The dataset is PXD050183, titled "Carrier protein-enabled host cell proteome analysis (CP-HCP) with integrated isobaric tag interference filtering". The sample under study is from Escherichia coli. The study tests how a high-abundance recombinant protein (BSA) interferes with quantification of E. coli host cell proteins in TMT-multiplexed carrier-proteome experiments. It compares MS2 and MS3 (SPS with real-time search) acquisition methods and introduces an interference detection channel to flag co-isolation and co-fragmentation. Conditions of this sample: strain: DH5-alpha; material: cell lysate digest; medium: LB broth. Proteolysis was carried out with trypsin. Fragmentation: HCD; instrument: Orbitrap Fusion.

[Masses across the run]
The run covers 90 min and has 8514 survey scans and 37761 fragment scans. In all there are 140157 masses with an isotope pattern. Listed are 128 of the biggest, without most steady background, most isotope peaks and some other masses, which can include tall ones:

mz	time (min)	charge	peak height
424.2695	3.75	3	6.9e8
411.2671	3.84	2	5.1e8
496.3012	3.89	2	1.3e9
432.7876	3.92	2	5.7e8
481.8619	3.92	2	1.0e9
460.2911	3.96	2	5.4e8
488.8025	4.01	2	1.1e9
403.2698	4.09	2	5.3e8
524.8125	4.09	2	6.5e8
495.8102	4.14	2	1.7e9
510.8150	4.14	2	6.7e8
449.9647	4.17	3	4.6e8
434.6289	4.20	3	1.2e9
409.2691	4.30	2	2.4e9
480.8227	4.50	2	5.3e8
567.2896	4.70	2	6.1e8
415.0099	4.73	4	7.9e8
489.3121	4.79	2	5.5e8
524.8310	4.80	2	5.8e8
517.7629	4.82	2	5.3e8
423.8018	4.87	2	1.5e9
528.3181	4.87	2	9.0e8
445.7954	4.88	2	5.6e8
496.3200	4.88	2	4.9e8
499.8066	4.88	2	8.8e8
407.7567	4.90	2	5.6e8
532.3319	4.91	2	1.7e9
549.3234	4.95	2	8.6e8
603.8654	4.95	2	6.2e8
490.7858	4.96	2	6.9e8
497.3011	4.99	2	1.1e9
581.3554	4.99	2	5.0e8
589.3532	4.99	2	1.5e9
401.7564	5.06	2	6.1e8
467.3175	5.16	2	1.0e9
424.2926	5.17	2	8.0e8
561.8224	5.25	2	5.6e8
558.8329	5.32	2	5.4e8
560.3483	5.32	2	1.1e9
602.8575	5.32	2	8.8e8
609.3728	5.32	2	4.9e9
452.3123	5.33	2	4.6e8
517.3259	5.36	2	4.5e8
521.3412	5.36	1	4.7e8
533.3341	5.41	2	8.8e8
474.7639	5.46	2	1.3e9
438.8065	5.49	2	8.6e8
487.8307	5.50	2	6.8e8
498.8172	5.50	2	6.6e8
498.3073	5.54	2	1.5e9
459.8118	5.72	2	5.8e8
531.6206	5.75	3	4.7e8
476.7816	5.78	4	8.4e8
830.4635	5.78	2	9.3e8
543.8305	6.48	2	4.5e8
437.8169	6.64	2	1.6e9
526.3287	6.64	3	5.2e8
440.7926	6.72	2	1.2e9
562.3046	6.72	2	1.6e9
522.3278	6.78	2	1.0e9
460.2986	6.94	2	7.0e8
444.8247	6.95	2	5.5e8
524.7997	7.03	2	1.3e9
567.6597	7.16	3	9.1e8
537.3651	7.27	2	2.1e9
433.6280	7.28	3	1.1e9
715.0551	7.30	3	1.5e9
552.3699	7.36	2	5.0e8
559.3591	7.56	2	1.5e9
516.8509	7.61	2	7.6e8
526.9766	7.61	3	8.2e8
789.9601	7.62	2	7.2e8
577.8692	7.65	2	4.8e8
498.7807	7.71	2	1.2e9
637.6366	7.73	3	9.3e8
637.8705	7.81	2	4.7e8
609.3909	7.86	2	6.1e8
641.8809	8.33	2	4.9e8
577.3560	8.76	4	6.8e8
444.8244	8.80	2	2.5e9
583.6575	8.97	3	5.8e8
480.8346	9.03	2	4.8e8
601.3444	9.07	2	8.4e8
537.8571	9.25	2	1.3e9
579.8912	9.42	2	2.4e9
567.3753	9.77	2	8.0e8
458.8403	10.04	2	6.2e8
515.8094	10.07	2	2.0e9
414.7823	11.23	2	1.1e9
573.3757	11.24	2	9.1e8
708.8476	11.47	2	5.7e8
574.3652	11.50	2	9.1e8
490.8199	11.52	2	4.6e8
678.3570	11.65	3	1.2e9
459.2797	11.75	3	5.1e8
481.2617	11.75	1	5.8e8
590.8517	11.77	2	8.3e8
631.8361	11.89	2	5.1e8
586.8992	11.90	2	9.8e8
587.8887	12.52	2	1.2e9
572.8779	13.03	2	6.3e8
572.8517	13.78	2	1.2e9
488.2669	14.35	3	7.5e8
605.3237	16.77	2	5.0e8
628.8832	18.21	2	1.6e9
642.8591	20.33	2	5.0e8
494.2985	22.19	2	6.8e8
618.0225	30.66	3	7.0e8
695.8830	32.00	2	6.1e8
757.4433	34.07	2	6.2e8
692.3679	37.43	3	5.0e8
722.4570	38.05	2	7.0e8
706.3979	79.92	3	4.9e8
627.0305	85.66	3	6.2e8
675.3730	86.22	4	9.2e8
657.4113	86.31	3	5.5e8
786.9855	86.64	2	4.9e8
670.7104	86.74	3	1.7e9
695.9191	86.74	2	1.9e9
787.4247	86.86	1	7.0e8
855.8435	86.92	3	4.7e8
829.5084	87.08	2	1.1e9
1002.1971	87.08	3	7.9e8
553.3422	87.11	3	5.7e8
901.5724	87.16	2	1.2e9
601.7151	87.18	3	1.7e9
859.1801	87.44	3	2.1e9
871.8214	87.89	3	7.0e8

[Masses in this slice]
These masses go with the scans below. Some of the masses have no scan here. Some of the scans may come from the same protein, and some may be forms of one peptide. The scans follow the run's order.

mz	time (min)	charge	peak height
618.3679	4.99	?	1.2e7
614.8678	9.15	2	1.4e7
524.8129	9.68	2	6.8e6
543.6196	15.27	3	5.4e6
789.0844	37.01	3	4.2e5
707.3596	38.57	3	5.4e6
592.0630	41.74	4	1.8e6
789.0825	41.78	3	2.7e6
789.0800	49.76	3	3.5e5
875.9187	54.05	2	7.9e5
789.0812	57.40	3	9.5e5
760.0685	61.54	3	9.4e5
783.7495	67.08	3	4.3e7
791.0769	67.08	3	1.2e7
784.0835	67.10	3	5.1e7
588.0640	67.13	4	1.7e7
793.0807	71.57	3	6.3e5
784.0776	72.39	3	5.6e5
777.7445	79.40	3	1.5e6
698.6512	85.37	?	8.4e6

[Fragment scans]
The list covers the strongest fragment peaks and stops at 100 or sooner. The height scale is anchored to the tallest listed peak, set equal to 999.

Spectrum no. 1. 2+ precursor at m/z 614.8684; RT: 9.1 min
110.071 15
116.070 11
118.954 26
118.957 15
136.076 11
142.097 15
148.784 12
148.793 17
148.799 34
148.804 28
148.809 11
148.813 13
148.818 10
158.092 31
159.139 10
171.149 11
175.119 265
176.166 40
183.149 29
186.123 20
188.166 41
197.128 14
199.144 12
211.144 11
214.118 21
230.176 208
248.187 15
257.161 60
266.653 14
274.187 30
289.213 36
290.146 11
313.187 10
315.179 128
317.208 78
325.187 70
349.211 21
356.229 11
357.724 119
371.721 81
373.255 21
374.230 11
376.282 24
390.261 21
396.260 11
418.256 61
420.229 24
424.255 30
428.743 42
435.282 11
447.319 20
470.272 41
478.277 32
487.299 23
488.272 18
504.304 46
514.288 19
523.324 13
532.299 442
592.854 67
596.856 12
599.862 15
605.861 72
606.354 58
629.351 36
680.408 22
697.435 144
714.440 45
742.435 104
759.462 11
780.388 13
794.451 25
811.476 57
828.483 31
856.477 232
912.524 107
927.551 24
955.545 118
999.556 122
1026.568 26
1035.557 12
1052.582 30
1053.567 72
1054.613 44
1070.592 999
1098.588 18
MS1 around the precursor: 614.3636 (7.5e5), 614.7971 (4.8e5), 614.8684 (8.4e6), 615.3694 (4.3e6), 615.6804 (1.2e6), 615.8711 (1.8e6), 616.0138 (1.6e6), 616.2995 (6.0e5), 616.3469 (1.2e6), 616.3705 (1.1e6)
Fragment annotation:
532.299 → b3
175.119 → y1
856.477 → b6
697.435 → y6
955.545 → b7
912.524 → y8
742.435 → b5
317.208 → b1
605.861 → precursor-H2O 2+
325.187 → internal NPI
418.256 → b2
257.161 → y2-NH3
606.354 → precursor-NH3 2+
811.476 → y7
504.304 → a3
714.440 → a5
1054.613 → b8
470.272 → y4-NH3
629.351 → b4
828.483 → a6
158.092 → y1-NH3
424.255 → internal PINV
274.187 → y2
183.149 → internal PI-CO
794.451 → y7-NH3
927.551 → a7
487.299 → y4
680.408 → y6-NH3
214.118 → internal NV
390.261 → a2
373.255 → y3
186.123 → internal NV-CO
514.288 → b3-H2O
523.324 → internal PINVV
199.144 → internal VV
171.149 → internal VV-CO
356.229 → y3-NH3
211.144 → internal PI
313.187 → internal NVV
Sequences that fit:
#1 (tmt)-STNPINVVR (prob. 0.99)

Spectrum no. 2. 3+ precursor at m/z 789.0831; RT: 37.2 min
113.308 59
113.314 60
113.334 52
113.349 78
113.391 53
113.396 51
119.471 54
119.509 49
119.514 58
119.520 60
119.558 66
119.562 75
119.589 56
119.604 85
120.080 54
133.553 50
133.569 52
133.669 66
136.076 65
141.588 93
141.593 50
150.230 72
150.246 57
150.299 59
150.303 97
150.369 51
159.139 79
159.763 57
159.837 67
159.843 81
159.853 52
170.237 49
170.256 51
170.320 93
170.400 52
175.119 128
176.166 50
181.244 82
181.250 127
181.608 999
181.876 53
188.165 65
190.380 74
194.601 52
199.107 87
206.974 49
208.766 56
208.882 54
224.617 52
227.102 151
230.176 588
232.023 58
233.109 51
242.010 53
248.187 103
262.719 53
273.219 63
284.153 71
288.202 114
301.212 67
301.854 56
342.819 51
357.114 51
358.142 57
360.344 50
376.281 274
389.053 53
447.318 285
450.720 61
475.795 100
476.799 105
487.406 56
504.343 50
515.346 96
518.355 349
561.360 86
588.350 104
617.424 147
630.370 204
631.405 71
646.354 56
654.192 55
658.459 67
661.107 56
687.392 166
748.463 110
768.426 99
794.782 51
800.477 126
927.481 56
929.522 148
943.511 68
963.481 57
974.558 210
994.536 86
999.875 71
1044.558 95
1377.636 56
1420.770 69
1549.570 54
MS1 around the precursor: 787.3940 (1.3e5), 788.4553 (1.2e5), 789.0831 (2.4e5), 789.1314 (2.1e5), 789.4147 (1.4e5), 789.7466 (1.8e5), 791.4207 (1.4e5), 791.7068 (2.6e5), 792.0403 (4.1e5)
Fragment annotation:
518.355 → y3
447.318 → y2
376.281 → y1
974.558 → y7
630.370 → b4
687.392 → b5
929.522 → b7
617.424 → y4
800.477 → b6
748.463 → y5
515.346 → b3
1044.558 → y8-NH3
301.212 → b1
273.219 → a1
Sequences that fit:
#1 (tmt)-ATIDGLENM(ox)NSPEMVAAK(tmt) (prob. 0.99)

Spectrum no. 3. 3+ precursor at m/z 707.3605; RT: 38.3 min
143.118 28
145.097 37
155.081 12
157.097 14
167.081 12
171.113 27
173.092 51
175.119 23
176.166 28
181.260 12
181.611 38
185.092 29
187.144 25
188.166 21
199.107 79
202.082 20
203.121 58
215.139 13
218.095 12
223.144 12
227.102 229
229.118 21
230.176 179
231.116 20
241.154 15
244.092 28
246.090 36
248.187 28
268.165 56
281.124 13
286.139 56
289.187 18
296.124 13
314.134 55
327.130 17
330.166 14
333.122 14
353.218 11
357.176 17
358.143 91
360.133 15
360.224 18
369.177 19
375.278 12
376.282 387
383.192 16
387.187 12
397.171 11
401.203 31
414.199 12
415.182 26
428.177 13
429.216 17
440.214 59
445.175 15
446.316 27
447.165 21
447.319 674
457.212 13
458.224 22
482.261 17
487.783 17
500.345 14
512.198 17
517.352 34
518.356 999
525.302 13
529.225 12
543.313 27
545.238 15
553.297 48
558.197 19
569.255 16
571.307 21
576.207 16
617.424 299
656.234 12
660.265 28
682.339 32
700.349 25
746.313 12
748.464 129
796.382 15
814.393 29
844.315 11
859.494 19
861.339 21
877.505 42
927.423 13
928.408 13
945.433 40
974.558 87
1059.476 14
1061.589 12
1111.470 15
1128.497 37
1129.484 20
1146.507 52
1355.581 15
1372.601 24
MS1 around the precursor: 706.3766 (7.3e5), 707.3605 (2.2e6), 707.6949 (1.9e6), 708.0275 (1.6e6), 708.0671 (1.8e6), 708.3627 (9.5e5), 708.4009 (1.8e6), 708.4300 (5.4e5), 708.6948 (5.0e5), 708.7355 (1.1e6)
Compared with scan 2, the neutral mass is about 245.17 Da lighter. Shared peaks include scan 2's y1, y2, y3, y4, y5 and y7.
Fragment annotation:
518.356 → y3
447.319 → y2
376.282 → y1
617.424 → y4
227.102 → internal PE
748.464 → y5
358.143 → internal PEM
974.558 → y7
199.107 → internal PE-CO
440.214 → b5-H2O
203.121 → internal MV-CO
268.165 → b3-H2O
286.139 → internal IDG
314.134 → internal SPE
1146.507 → b11
173.092 → b2
553.297 → b6-H2O
877.505 → y6
945.433 → b9
145.097 → a2
1128.497 → b11-H2O
246.090 → internal NM
682.339 → b7-H2O
401.203 → b4
185.092 → internal SP
814.393 → b8
143.118 → internal GL-CO
244.092 → internal EN
171.113 → internal GL
543.313 → a6
415.182 → internal DGLE
187.144 → internal TI-CO
700.349 → b7
1372.601 → b13
458.224 → b5
229.118 → internal ID
571.307 → b6
447.165 → internal NMNS
231.116 → internal MV
1129.484 → b11-NH3
202.082 → internal NS
859.494 → y6-H2O
357.176 → internal LEN
487.783 → y7 2+
383.192 → b4-H2O
360.133 → internal NMN
1355.581 → b13-NH3
445.175 → internal SPEM
796.382 → b8-H2O
330.166 → internal TID
157.097 → internal SP-CO
1059.476 → b10
333.122 → internal MNS
457.212 → internal PEMV
296.124 → internal SPE-H2O
927.423 → b9-H2O
215.139 → internal TI
428.177 → internal NSPE
928.408 → b9-NH3
218.095 → internal NM-CO
414.199 → internal GLEN
387.187 → internal TIDG
155.081 → b2-H2O
1061.589 → y8
167.081 → internal SP-H2O
Sequences that fit:
#1 ATIDGLENMNSPEMVAAK(tmt) (prob. 0.99)

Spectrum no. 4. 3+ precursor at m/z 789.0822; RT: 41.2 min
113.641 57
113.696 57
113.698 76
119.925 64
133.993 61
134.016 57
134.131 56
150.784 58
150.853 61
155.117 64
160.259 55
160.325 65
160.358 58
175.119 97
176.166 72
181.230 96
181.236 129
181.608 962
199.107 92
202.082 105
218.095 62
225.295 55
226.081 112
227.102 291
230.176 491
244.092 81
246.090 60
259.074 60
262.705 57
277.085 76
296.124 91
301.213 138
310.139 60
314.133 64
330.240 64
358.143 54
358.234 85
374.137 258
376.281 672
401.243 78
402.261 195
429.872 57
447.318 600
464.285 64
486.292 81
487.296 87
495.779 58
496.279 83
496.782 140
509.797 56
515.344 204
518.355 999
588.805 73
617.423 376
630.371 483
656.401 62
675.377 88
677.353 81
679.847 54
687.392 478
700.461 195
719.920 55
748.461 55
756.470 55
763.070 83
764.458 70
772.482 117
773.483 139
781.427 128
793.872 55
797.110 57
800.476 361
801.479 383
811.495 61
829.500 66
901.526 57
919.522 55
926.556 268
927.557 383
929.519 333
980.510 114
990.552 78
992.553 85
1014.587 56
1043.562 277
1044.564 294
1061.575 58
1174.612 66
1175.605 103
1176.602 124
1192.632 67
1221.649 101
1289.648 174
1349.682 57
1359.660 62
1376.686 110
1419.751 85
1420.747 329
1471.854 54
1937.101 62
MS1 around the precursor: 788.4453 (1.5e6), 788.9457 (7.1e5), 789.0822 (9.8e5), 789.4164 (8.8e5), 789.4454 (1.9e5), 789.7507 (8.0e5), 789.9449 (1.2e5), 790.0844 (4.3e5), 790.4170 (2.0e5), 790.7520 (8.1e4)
Same precursor as scan 2, but 4 min later. A modification may sit on another residue here, which would move the fragments between the two sites. Recurring here: scan 2's b4, b5, b6, b7, y1, y2, y3 and y4.
Fragment annotation:
518.355 → y3
376.281 → y1
447.318 → y2
630.371 → b4
687.392 → b5
617.423 → y4
800.476 → b6
929.519 → b7
1044.564 → b8 iso1
1043.562 → b8
926.556 → y7-CH4SO
515.344 → b3
402.261 → b2
700.461 → y5-CH4SO
301.213 → b1
772.482 → a6
990.552 → y7
764.458 → y5
829.500 → y6-CH4SO
1174.612 → b9
495.779 → y7 2+
901.526 → a7
Sequences that fit:
#1 (tmt)-ATIDGLENMNSPEM(ox)VAAK(tmt) (prob. 0.99)

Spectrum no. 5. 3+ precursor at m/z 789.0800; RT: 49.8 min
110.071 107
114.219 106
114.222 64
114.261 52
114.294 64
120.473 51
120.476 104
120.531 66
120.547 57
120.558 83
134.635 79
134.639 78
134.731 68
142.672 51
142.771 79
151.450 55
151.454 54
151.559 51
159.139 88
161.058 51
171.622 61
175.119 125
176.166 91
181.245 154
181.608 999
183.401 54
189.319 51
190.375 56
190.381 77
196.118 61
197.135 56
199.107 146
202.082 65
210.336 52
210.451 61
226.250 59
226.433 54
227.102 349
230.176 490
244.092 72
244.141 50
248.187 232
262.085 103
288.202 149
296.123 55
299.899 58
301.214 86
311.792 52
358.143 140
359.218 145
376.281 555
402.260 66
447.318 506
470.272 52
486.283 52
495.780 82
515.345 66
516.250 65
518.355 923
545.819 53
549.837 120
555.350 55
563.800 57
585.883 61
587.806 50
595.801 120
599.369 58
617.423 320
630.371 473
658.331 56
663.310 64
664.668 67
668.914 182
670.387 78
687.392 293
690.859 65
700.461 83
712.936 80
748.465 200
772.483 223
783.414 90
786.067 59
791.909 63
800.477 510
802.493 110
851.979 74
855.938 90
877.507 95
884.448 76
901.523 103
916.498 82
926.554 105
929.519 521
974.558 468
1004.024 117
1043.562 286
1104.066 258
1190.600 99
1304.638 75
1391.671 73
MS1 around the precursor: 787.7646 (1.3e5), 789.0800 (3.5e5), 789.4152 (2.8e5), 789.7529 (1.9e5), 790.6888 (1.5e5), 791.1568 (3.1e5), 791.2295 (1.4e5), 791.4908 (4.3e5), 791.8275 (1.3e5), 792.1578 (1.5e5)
The same precursor as scan 4, but 9 min later. A modification may sit on another residue here, which would move the fragments between the two sites. Recurring here: scan 4's b5, b6, b7, b8, y1, y2, y3 and y4.
Fragment annotation:
518.355 → y3
376.281 → y1
929.519 → b7
800.477 → b6
447.318 → y2
630.371 → b4
974.558 → y7
617.423 → y4
687.392 → b5
1043.562 → b8
772.483 → a6
748.465 → y5
358.143 → internal PEM
901.523 → a7
1190.600 → b9
877.507 → y6
783.414 → precursor-NH3 3+
301.214 → b1
1304.638 → b10
1391.671 → b11
515.345 → b3
402.260 → b2
Sequences that fit:
#1 (tmt)-ATIDGLENM(ox)NSPEMVAAK(tmt) (prob. 0.99)

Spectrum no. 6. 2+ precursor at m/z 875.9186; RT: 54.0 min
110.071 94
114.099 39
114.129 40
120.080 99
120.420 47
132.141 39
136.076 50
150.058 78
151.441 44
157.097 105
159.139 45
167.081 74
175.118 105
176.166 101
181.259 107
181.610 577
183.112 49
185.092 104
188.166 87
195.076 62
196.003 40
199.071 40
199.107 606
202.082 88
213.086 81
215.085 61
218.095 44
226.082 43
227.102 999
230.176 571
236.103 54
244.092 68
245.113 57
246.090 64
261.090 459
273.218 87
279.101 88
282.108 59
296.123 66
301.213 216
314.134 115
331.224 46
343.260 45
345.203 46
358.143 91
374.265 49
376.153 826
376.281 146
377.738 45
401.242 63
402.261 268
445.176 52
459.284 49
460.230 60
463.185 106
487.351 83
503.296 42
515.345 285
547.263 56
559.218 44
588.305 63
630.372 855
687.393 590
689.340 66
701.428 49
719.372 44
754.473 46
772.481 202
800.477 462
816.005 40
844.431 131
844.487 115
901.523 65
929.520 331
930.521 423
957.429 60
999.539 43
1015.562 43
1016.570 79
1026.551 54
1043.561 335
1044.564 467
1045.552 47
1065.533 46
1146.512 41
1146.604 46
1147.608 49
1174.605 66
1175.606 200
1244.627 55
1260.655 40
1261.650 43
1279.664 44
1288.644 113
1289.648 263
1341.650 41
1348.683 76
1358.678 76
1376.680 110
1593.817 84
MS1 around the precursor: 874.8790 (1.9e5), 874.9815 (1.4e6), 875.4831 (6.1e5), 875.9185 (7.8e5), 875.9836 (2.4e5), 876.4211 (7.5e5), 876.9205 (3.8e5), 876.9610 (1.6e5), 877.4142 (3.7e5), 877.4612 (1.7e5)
Against scan 5, this peptide measures about 614.40 Da lighter. The peaks in common include that scan's b1, b2, b3, b4, b5, b6, b7 and b8.
Fragment annotation:
630.372 → b4
376.153 → y3
687.393 → b5
800.477 → b6
261.090 → y2-H2O
1043.561 → b8
929.520 → b7
515.345 → b3
402.261 → b2
301.213 → b1
772.481 → a6
314.134 → internal SPE
1288.644 → b10
463.185 → y4
358.143 → y3-H2O
279.101 → y2
273.218 → a1
487.351 → a3
150.058 → y1
1358.678 → b11-NH3
296.123 → internal SPE-H2O
1174.605 → b9
901.523 → a7
1026.551 → b8-NH3
445.176 → y4-H2O
374.265 → a2
1147.608 → a9 iso1
1146.604 → a9
559.218 → y5-H2O
1261.650 → a10 iso1
1015.562 → a8
1260.655 → a10
Sequences that fit:
#1 (tmt)-ATIDGLENMNSPEM (prob. 0.99)

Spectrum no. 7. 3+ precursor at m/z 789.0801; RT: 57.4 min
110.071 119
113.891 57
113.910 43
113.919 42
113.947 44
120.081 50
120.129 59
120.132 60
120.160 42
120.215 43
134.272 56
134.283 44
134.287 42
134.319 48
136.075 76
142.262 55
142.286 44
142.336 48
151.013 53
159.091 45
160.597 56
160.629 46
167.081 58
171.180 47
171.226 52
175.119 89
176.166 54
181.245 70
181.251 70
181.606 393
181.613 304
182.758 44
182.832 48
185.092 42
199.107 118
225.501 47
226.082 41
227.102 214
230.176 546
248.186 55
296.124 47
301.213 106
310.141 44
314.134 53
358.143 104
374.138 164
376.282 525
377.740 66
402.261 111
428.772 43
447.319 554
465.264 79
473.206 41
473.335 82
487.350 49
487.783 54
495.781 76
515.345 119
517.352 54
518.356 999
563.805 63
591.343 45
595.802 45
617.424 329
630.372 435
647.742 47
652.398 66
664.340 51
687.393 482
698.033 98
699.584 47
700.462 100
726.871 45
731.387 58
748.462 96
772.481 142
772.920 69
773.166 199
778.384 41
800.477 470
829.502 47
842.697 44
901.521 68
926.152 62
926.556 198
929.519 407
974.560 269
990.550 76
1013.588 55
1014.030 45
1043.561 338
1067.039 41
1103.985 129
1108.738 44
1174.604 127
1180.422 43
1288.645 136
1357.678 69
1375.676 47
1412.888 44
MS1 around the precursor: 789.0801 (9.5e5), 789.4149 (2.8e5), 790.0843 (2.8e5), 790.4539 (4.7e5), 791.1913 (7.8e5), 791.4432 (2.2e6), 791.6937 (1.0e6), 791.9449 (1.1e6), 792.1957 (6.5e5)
The same precursor as scan 5, but 8 min later. A modification may sit on another residue here, which would move the fragments between the two sites. Recurring here: scan 5's b5, b6, b7, b8, y1, y2, y3 and y4.
Fragment annotation:
518.356 → y3
447.319 → y2
376.282 → y1
687.393 → b5
800.477 → b6
630.372 → b4
929.519 → b7
1043.561 → b8
617.424 → y4
227.102 → internal PE
926.556 → y7-CH4SO
374.138 → internal PEM(ox)
772.481 → a6
1288.645 → b10
1174.604 → b9
515.345 → b3
199.107 → internal PE-CO
402.261 → b2
301.213 → b1
700.462 → y5-CH4SO
495.781 → y7 2+
990.550 → y7
1357.678 → b11-H2O
901.521 → a7
167.081 → internal SP-H2O
1013.588 → y8-CH4SO
487.350 → a3
1375.676 → b11
829.502 → y6-CH4SO
185.092 → internal SP
Sequences that fit:
#1 (tmt)-ATIDGLENMNSPEM(ox)VAAK(tmt) (prob. 0.75)
#2 (tmt)-ATIDGLENM(ox)NSPEMVAAK(tmt) (prob. 0.25)

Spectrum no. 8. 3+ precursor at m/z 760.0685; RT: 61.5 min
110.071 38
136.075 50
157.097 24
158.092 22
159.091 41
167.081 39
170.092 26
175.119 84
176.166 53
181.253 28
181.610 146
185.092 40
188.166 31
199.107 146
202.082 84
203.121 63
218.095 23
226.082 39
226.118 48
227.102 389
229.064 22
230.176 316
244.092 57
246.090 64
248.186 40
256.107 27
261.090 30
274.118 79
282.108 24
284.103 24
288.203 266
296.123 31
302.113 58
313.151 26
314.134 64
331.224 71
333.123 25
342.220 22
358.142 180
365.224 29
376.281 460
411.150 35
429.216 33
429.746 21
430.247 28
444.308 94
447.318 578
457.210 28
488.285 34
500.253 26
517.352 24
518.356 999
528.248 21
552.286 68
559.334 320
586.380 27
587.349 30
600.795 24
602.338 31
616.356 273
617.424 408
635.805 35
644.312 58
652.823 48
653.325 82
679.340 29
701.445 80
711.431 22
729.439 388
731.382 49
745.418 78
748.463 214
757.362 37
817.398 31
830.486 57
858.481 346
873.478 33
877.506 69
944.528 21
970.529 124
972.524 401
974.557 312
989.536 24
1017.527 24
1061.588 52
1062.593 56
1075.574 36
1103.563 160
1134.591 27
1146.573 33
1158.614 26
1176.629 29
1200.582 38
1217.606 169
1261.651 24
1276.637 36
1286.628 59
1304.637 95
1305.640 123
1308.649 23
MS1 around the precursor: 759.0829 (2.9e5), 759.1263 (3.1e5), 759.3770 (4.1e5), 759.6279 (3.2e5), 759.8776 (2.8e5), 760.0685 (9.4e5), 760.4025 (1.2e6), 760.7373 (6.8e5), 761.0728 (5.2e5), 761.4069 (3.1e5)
Compared with scan 3, this peptide measures about 158.12 Da heavier. Shared peaks include scan 3's y1, y2, y3, y4, y5, y6, y7 and y8. Shifted by that mass: that scan's b2 to 331.224 (b1 here), b4 to 559.334 (b3 here), b5 to 616.356 (b4 here), b6 to 729.439 (b5 here), b7 to 858.481 (b6 here).
Fragment annotation:
518.356 → y3
447.318 → y2
376.281 → y1
617.424 → y4
972.524 → b7
227.102 → internal PE
729.439 → b5
858.481 → b6
559.334 → b3
974.557 → y7
616.356 → b4
748.463 → y5
358.142 → internal PEM
1217.606 → b9
1103.563 → b8
199.107 → internal PE-CO
1305.640 → b10 iso1
1304.637 → b10
444.308 → b2
202.082 → internal NS
701.445 → a5
331.224 → b1
877.506 → y6
246.090 → internal NM
314.134 → internal SPE
1286.628 → b10-H2O
244.092 → internal EN
830.486 → a6
1062.593 → y8 iso1
1061.588 → y8
185.092 → internal SP
226.082 → internal EN-H2O
167.081 → internal SP-H2O
1200.582 → b9-NH3
1075.574 → a8
296.123 → internal SPE-H2O
261.090 → internal EM
430.247 → y6-H2O 2+
1158.614 → y9-NH3
333.123 → internal MNS
157.097 → internal SP-CO
218.095 → internal NM-CO
711.431 → b5-H2O
944.528 → a7
Sequences that fit:
#1 (tmt)-TIDGLENMNSPEMVAAK(tmt) (prob. 0.99)

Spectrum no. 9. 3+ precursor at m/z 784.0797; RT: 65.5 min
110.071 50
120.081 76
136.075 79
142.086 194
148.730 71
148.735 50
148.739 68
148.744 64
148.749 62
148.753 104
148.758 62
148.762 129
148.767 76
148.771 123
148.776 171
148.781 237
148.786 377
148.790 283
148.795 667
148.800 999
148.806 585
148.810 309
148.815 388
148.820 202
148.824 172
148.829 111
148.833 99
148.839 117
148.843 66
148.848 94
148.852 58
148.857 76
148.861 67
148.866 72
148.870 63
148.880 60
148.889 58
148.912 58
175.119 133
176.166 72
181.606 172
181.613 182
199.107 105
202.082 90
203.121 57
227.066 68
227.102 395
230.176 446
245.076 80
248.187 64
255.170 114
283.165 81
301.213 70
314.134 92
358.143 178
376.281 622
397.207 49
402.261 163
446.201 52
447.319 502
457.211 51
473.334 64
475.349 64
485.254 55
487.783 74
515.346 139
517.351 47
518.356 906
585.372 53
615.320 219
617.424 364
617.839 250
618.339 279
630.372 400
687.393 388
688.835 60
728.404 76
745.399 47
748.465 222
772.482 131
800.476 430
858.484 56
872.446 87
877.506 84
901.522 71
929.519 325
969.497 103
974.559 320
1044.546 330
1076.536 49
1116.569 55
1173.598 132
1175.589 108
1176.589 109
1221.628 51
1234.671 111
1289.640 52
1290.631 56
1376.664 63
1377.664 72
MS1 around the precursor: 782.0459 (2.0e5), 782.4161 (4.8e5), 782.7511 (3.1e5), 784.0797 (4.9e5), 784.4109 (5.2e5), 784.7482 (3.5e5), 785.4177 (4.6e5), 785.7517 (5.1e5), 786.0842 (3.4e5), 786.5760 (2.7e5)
Relative to scan 3, the neutral mass is about 230.16 Da heavier. Shared peaks include scan 3's y1, y2, y3, y4, y5, y6, y7 and y7 2+. Moved by the same mass: that scan's b8 to 1044.546, b9 to 1175.589, b10 to 1289.640, b11 to 1376.664.
Fragment annotation:
518.356 → y3
376.281 → y1
447.319 → y2
800.476 → b6
630.372 → b4
687.393 → b5
617.424 → y4
1044.546 → b8
929.519 → b7
974.559 → y7
748.465 → y5
402.261 → b2
515.346 → b3
772.482 → a6
1176.589 → b9 iso1
1175.589 → b9
314.134 → internal SPE
877.506 → y6
487.783 → y7 2+
1377.664 → b11 iso1
901.522 → a7
301.213 → b1
1376.664 → b11
1289.640 → b10
Sequences that fit:
#1 (tmt)-ATIDGLEN(deam)MNSPEMVAAK(tmt) (prob. 0.99)

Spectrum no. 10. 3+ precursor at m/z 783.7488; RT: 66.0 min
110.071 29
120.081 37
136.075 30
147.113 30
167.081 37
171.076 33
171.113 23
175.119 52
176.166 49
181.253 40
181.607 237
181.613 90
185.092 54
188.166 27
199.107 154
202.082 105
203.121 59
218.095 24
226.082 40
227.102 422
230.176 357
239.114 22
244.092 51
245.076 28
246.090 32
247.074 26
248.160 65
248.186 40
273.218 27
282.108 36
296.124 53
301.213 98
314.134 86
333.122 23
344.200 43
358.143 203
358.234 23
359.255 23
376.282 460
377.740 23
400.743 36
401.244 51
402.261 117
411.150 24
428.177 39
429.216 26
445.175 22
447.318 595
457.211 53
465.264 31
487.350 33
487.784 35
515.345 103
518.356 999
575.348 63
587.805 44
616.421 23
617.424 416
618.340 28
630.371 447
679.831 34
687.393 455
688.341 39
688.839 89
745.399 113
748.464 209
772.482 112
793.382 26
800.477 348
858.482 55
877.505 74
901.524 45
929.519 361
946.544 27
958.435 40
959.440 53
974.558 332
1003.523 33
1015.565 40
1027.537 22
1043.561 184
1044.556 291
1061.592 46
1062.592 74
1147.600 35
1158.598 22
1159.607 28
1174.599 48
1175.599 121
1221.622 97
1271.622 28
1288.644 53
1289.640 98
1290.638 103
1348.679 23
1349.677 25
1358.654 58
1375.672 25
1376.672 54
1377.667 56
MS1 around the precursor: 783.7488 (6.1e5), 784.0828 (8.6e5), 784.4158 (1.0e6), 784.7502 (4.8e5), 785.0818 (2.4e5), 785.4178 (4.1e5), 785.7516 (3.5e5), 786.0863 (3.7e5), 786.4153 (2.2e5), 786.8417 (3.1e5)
Relative to scan 3, the neutral mass is about 229.16 Da heavier. Recurring here: that scan's y2, y3, y4, y5, y6, y7, y7 2+ and y8. Moved by the same mass: scan 3's b2 to 402.261, b4 to 630.371, b5 to 687.393, b6 to 800.477, b7 to 929.519.
Fragment annotation:
518.356 → y3
447.318 → y2
376.282 → y1
687.393 → b5
630.371 → b4
227.102 → internal PE
617.424 → y4
929.519 → b7
800.477 → b6
974.558 → y7
1044.556 → y8-NH3
748.464 → y5
358.143 → internal PEM
1043.561 → b8
199.107 → internal PE-CO
402.261 → b2
772.482 → a6
202.082 → internal NS
515.345 → b3
1290.638 → y10-NH3 iso1
1289.640 → y10-NH3
301.213 → b1
314.134 → internal SPE
877.505 → y6
1358.654 → b11-NH3
185.092 → internal SP
296.124 → internal SPE-H2O
1288.644 → b10
244.092 → internal EN
1174.599 → b9
1061.592 → y8
901.524 → a7
226.082 → internal EN-H2O
1015.565 → a8
428.177 → internal NSPE
167.081 → internal SP-H2O
487.784 → y7 2+
487.350 → a3
246.090 → internal NM
1159.607 → y9-NH3 iso1
1271.622 → b10-NH3
273.218 → a1
1375.672 → b11
218.095 → internal NM-CO
359.255 → y1-NH3
171.113 → internal GL
333.122 → internal MNS
445.175 → internal SPEM
1158.598 → y9-NH3
Sequences that fit:
#1 (tmt)-ATIDGLENMNSPEMVAAK(tmt) (prob. 0.99)

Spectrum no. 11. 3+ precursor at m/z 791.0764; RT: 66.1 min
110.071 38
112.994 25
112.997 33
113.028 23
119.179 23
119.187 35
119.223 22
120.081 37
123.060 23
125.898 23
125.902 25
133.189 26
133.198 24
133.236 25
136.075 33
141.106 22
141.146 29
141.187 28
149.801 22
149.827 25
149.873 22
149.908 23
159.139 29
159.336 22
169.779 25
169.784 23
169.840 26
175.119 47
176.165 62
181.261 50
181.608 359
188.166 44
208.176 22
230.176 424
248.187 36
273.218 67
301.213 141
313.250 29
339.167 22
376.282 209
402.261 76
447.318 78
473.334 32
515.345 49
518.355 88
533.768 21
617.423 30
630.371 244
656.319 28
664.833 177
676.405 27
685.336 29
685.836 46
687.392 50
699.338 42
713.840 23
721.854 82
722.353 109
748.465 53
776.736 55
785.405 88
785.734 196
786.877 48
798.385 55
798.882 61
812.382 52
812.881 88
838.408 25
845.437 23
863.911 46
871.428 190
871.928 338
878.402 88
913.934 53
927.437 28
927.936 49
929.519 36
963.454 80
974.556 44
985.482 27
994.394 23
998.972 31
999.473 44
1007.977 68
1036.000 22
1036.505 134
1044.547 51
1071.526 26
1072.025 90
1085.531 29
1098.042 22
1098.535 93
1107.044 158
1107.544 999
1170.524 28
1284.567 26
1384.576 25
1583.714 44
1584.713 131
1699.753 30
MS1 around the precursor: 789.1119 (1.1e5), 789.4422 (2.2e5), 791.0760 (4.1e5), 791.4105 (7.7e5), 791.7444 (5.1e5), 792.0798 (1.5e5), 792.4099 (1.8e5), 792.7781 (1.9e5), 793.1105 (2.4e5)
Relative to scan 10, the neutral mass is about 21.98 Da heavier. Recurring here: scan 10's b4, b5, b7, y1, y2, y3, y4 and y5.
Fragment annotation:
871.928 → y14 2+ iso1
630.371 → b4
376.282 → y1
785.734 → precursor-NH3 3+ iso1
871.428 → y14 2+
664.833 → y10 2+
301.213 → b1
722.353 → y11 2+ iso1
785.405 → precursor-NH3 3+
518.355 → y3
721.854 → y11 2+
447.318 → y2
402.261 → b2
273.218 → a1
748.465 → y5
687.392 → b5
515.345 → b3
929.519 → b7
617.423 → y4
656.319 → y10-NH3 2+
985.482 → y16 2+
1036.000 → y17 2+
533.768 → y8-NH3 2+
Sequences that fit:
#1 (tmt)-ATIDGLENMNSPEMVAAK(tmt) with a sodium ion in place of a proton (+21.982 Da); the site is not settled (prob. 0.90)

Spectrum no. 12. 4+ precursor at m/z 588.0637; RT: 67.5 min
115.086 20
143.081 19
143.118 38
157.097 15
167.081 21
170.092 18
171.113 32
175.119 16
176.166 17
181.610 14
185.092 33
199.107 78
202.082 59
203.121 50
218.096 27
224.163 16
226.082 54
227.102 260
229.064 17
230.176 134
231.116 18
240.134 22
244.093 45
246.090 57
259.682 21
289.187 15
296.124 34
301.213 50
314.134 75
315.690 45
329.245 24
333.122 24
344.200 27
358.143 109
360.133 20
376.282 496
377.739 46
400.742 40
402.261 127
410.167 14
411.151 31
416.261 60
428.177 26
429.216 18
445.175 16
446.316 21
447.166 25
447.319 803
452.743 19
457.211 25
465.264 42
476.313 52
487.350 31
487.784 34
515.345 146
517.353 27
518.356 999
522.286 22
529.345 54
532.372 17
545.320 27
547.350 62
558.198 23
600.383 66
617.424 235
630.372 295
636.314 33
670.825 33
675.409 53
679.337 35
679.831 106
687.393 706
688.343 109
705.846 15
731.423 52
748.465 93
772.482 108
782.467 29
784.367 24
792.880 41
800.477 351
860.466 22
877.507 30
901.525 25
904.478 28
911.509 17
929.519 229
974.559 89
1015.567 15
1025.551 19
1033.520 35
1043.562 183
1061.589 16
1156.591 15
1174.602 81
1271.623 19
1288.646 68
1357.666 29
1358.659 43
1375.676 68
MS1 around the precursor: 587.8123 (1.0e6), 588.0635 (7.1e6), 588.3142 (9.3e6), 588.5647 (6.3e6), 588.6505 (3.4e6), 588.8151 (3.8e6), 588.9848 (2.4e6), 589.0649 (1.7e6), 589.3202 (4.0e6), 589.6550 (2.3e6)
Same neutral mass as scan 10, in a different charge state, but 2 min later. Shared peaks include scan 10's y2, y3, y4, y5, y6, y7, y7 2+ and y8.
Fragment annotation:
518.356 → y3
447.319 → y2
687.393 → b5
376.282 → y1
800.477 → b6
630.372 → b4
227.102 → internal PE
617.424 → y4
929.519 → b7
1043.562 → b8
515.345 → b3
402.261 → b2
358.143 → internal PEM
772.482 → a6
748.465 → y5
974.559 → y7
1174.602 → b9
199.107 → internal PE-CO
314.134 → internal SPE
1375.676 → b11
1288.646 → b10
600.383 → y4-NH3
202.082 → internal NS
246.090 → internal NM
226.082 → internal EN-H2O
731.423 → y5-NH3
301.213 → b1
203.121 → internal MV-CO
244.093 → internal EN
1358.659 → b11-NH3
143.118 → internal GL-CO
296.124 → internal SPE-H2O
487.784 → y7 2+
185.092 → internal SP
171.113 → internal GL
487.350 → a3
877.507 → y6
782.467 → b6-H2O
1357.666 → b11-H2O
218.096 → internal NM-CO
428.177 → internal NSPE
901.525 → a7
457.211 → internal PEMV
447.166 → internal NMNS
333.122 → internal MNS
860.466 → y6-NH3
522.286 → y8-H2O 2+
167.081 → internal SP-H2O
259.682 → y3 2+
360.133 → internal NMN
115.086 → internal AA-CO
143.081 → internal AA
1271.623 → b10-NH3
1025.551 → b8-H2O
231.116 → internal MV
911.509 → b7-H2O
1061.589 → y8
224.163 → y2 2+
157.097 → internal SP-CO
1015.567 → a8
1156.591 → b9-H2O
Sequences that fit:
#1 (tmt)-ATIDGLENMNSPEMVAAK(tmt) (prob. 0.99)

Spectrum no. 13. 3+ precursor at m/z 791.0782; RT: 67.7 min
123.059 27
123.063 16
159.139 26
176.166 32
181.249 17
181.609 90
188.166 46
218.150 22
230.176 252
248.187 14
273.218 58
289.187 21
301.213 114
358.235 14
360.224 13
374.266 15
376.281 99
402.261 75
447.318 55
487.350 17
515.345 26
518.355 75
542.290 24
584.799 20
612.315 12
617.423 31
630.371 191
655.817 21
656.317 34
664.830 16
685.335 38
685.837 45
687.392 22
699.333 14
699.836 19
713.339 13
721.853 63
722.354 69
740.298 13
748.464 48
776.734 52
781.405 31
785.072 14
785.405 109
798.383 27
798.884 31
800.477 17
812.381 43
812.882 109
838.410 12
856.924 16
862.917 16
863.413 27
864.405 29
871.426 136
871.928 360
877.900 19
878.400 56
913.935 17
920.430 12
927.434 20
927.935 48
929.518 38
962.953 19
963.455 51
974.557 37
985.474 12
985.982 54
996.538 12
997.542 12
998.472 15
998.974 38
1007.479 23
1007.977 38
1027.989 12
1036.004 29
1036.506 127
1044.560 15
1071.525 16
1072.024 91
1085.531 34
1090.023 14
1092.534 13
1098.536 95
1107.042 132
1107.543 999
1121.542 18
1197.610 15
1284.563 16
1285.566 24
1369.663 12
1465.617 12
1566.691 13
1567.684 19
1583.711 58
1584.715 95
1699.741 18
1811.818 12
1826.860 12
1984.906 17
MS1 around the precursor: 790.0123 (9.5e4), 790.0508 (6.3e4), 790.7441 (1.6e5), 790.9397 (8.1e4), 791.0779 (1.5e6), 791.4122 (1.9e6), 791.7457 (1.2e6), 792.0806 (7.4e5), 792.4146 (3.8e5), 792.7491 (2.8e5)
The same precursor as scan 11, but 2 min later. The peaks in common include scan 11's y3, y4, y5, y10 2+, y11 2+, y14 2+, y16 2+ and y17 2+.
Fragment annotation:
630.371 → b4
871.426 → y14 2+
301.213 → b1
785.405 → precursor-NH3 3+
376.281 → y1
402.261 → b2
518.355 → y3
722.354 → y11 2+ iso1
721.853 → y11 2+
273.218 → a1
447.318 → y2
748.464 → y5
929.518 → b7
656.317 → y10-NH3 2+
617.423 → y4
1036.004 → y17 2+
863.413 → y14-NH3 2+ iso1
515.345 → b3
542.290 → y8 2+
687.392 → b5
655.817 → y10-H2O 2+
800.477 → b6
487.350 → a3
664.830 → y10 2+
862.917 → y14-NH3 2+
374.266 → a2
1197.610 → y9
785.072 → precursor-H2O 3+
713.339 → y11-NH3 2+
997.542 → y7 iso1
920.430 → y15-NH3 2+
996.538 → y7
985.474 → y16 2+
Sequences that fit:
#1 (tmt)-ATIDGLENMNSPEMVAAK(tmt) with a sodium ion in place of a proton (+21.982 Da); the site is not settled (prob. 0.90)

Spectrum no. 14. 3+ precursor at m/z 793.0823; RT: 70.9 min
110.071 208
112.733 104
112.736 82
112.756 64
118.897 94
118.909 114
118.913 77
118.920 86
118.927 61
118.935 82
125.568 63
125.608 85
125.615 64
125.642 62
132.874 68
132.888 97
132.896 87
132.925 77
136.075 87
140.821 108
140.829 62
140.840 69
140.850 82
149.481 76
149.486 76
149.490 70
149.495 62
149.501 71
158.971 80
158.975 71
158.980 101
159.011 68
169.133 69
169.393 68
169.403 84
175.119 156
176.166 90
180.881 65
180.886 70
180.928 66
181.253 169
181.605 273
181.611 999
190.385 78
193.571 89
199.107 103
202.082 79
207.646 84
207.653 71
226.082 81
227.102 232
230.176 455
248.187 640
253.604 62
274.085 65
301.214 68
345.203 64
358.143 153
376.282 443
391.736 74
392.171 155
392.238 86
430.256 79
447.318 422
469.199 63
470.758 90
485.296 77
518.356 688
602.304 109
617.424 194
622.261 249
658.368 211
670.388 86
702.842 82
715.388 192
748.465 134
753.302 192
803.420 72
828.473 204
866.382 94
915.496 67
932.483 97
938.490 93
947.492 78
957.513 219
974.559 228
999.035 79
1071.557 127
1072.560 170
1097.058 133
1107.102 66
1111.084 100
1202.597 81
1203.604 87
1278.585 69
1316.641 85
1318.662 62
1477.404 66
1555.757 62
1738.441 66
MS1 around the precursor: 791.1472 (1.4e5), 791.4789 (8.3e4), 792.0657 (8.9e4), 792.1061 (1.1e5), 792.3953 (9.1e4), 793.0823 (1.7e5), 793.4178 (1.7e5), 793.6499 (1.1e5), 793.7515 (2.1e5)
Relative to scan 12, the neutral mass is about 28.00 Da heavier. Recurring here: that scan's b1, y1, y2, y3, y4, y5 and y7. Shifted by that mass: that scan's b2 to 430.256, b4 to 658.368, b5 to 715.388, b6 to 828.473, b7 to 957.513.
Fragment annotation:
518.356 → y3
376.282 → y1
447.318 → y2
974.559 → y7
957.513 → b7
658.368 → b4
828.473 → b6
617.424 → y4
715.388 → b5
1072.560 → b8 iso1
358.143 → internal PEM
748.465 → y5
1071.557 → b8
1203.604 → b9 iso1
1316.641 → b10
1202.597 → b9
430.256 → b2
301.214 → b1
Sequences that fit:
#1 (tmt)-AT(fo)IDGLENMNSPEMVAAK(tmt) (prob. 0.90)

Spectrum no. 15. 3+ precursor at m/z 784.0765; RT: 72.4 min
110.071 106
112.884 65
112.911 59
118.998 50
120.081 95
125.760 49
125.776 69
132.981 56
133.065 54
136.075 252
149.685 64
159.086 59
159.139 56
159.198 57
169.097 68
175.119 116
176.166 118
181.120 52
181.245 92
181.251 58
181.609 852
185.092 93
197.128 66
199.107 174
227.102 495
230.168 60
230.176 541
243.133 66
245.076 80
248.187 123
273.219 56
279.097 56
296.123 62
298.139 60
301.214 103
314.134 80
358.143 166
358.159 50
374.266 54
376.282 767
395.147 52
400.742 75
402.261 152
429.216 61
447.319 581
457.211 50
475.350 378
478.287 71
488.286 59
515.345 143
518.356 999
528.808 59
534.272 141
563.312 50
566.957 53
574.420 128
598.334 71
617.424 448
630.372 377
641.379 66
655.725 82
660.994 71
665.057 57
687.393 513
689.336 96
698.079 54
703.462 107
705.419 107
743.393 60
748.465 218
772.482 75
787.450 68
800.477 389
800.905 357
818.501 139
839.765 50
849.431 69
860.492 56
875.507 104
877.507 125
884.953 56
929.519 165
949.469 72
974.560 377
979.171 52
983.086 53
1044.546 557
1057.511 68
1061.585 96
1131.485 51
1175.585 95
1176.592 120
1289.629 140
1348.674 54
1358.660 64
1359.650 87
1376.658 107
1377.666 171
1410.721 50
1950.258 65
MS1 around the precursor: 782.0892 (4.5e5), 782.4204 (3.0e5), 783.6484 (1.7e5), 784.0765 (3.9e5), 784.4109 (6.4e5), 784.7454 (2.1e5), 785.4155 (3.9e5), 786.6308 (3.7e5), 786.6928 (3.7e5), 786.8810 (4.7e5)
Same precursor as scan 9, but 7 min later. Recurring here: that scan's b11, y1, y2, y3, y4, y5, y6 and y7.
Fragment annotation:
518.356 → y3
376.282 → y1
447.319 → y2
1044.546 → b8
687.393 → b5
227.102 → internal PE
617.424 → y4
800.477 → b6
974.560 → y7
630.372 → b4
748.465 → y5
199.107 → internal PE-CO
1377.666 → b11 iso1
358.143 → internal PEM
929.519 → b7
402.261 → b2
515.345 → b3
1289.629 → b10
877.507 → y6
1176.592 → b9 iso1
1376.658 → b11
301.214 → b1
1061.585 → y8
1175.585 → b9
185.092 → internal SP
1359.650 → b11-NH3
245.076 → internal EN(deam)
314.134 → internal SPE
772.482 → a6
1358.660 → b11-H2O
860.492 → y6-NH3
273.219 → a1
1348.674 → a11
374.266 → a2
457.211 → internal PEMV
Sequences that fit:
#1 (tmt)-ATIDGLEN(deam)MNSPEMVAAK(tmt) (prob. 0.99)

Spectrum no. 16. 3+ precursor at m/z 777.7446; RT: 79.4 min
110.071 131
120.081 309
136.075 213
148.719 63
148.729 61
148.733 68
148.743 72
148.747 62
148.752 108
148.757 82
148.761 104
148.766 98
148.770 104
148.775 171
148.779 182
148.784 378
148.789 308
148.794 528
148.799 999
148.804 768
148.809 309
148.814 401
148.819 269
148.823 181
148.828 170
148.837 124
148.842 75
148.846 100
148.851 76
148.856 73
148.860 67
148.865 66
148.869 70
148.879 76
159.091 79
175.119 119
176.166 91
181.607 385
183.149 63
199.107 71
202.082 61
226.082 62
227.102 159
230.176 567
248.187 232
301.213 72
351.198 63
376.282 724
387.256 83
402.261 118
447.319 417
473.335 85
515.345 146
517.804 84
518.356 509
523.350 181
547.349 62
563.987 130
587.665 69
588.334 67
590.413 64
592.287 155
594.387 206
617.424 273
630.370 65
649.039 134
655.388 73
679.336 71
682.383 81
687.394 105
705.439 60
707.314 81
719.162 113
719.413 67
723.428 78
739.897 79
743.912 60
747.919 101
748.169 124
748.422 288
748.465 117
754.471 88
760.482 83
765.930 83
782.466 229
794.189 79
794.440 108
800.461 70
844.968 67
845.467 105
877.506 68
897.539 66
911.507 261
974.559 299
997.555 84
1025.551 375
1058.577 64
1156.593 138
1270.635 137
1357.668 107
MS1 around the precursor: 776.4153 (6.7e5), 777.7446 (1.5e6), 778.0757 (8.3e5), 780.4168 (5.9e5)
Fragment annotation:
376.282 → y1
518.356 → y3
447.319 → y2
1025.551 → b8
974.559 → y7
617.424 → y4
911.507 → b7
782.466 → b6-H2O
515.345 → b3
1156.593 → b9
1270.635 → b10
402.261 → b2
748.465 → y5
1357.668 → b11
687.394 → b5
997.555 → a8
301.213 → b1
800.461 → b6
877.506 → y6
588.334 → y9 2+
630.370 → b4
Sequences that fit:
#1 (tmt)-ATIDGLE(-h2o)NMNSPEMVAAK(tmt) (prob. 0.50)
#2 something else (prob. 0.50)

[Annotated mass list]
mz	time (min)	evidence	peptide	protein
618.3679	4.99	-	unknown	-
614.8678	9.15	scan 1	(tmt)-STNPINVVR	rpsE
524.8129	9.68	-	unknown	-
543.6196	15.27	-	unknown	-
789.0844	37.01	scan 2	(tmt)-ATIDGLENM(ox)NSPEMVAAK(tmt)	rpsE
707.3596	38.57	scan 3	ATIDGLENMNSPEMVAAK(tmt)	rpsE
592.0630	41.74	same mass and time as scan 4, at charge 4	(tmt)-ATIDGLENMNSPEM(ox)VAAK(tmt)	rpsE
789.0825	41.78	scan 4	(tmt)-ATIDGLENMNSPEM(ox)VAAK(tmt)	rpsE
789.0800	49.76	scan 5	(tmt)-ATIDGLENM(ox)NSPEMVAAK(tmt)	rpsE
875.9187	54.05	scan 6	(tmt)-ATIDGLENMNSPEM	rpsE
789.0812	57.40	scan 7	(tmt)-ATIDGLENMNSPEM(ox)VAAK(tmt) (site uncertain)	rpsE
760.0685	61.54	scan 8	(tmt)-TIDGLENMNSPEMVAAK(tmt)	rpsE
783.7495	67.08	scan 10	(tmt)-ATIDGLENMNSPEMVAAK(tmt)	rpsE
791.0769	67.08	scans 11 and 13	(tmt)-ATIDGLENMNSPEMVAAK(tmt) with a sodium ion in place of a proton (+21.982 Da) (unlocalised)	rpsE
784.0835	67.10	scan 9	(tmt)-ATIDGLEN(deam)MNSPEMVAAK(tmt)	rpsE
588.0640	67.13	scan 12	(tmt)-ATIDGLENMNSPEMVAAK(tmt)	rpsE
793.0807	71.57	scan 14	(tmt)-AT(fo)IDGLENMNSPEMVAAK(tmt)	rpsE
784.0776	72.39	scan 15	(tmt)-ATIDGLEN(deam)MNSPEMVAAK(tmt)	rpsE
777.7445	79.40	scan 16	(tmt)-ATIDGLE(-h2o)NMNSPEMVAAK(tmt) (only a guess)	rpsE, if the peptide is right
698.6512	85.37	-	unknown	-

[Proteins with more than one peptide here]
- Scans 1, 2, 3, 4, 5, 6, 7, 8, 9, 10, 11, 12, 13, 14 and 15: 4 peptides of Small ribosomal subunit protein uS5 (rpsE, P0A7W3). These scans cover residues 130-156 of its 167 residues. Scan 16 may belong here too.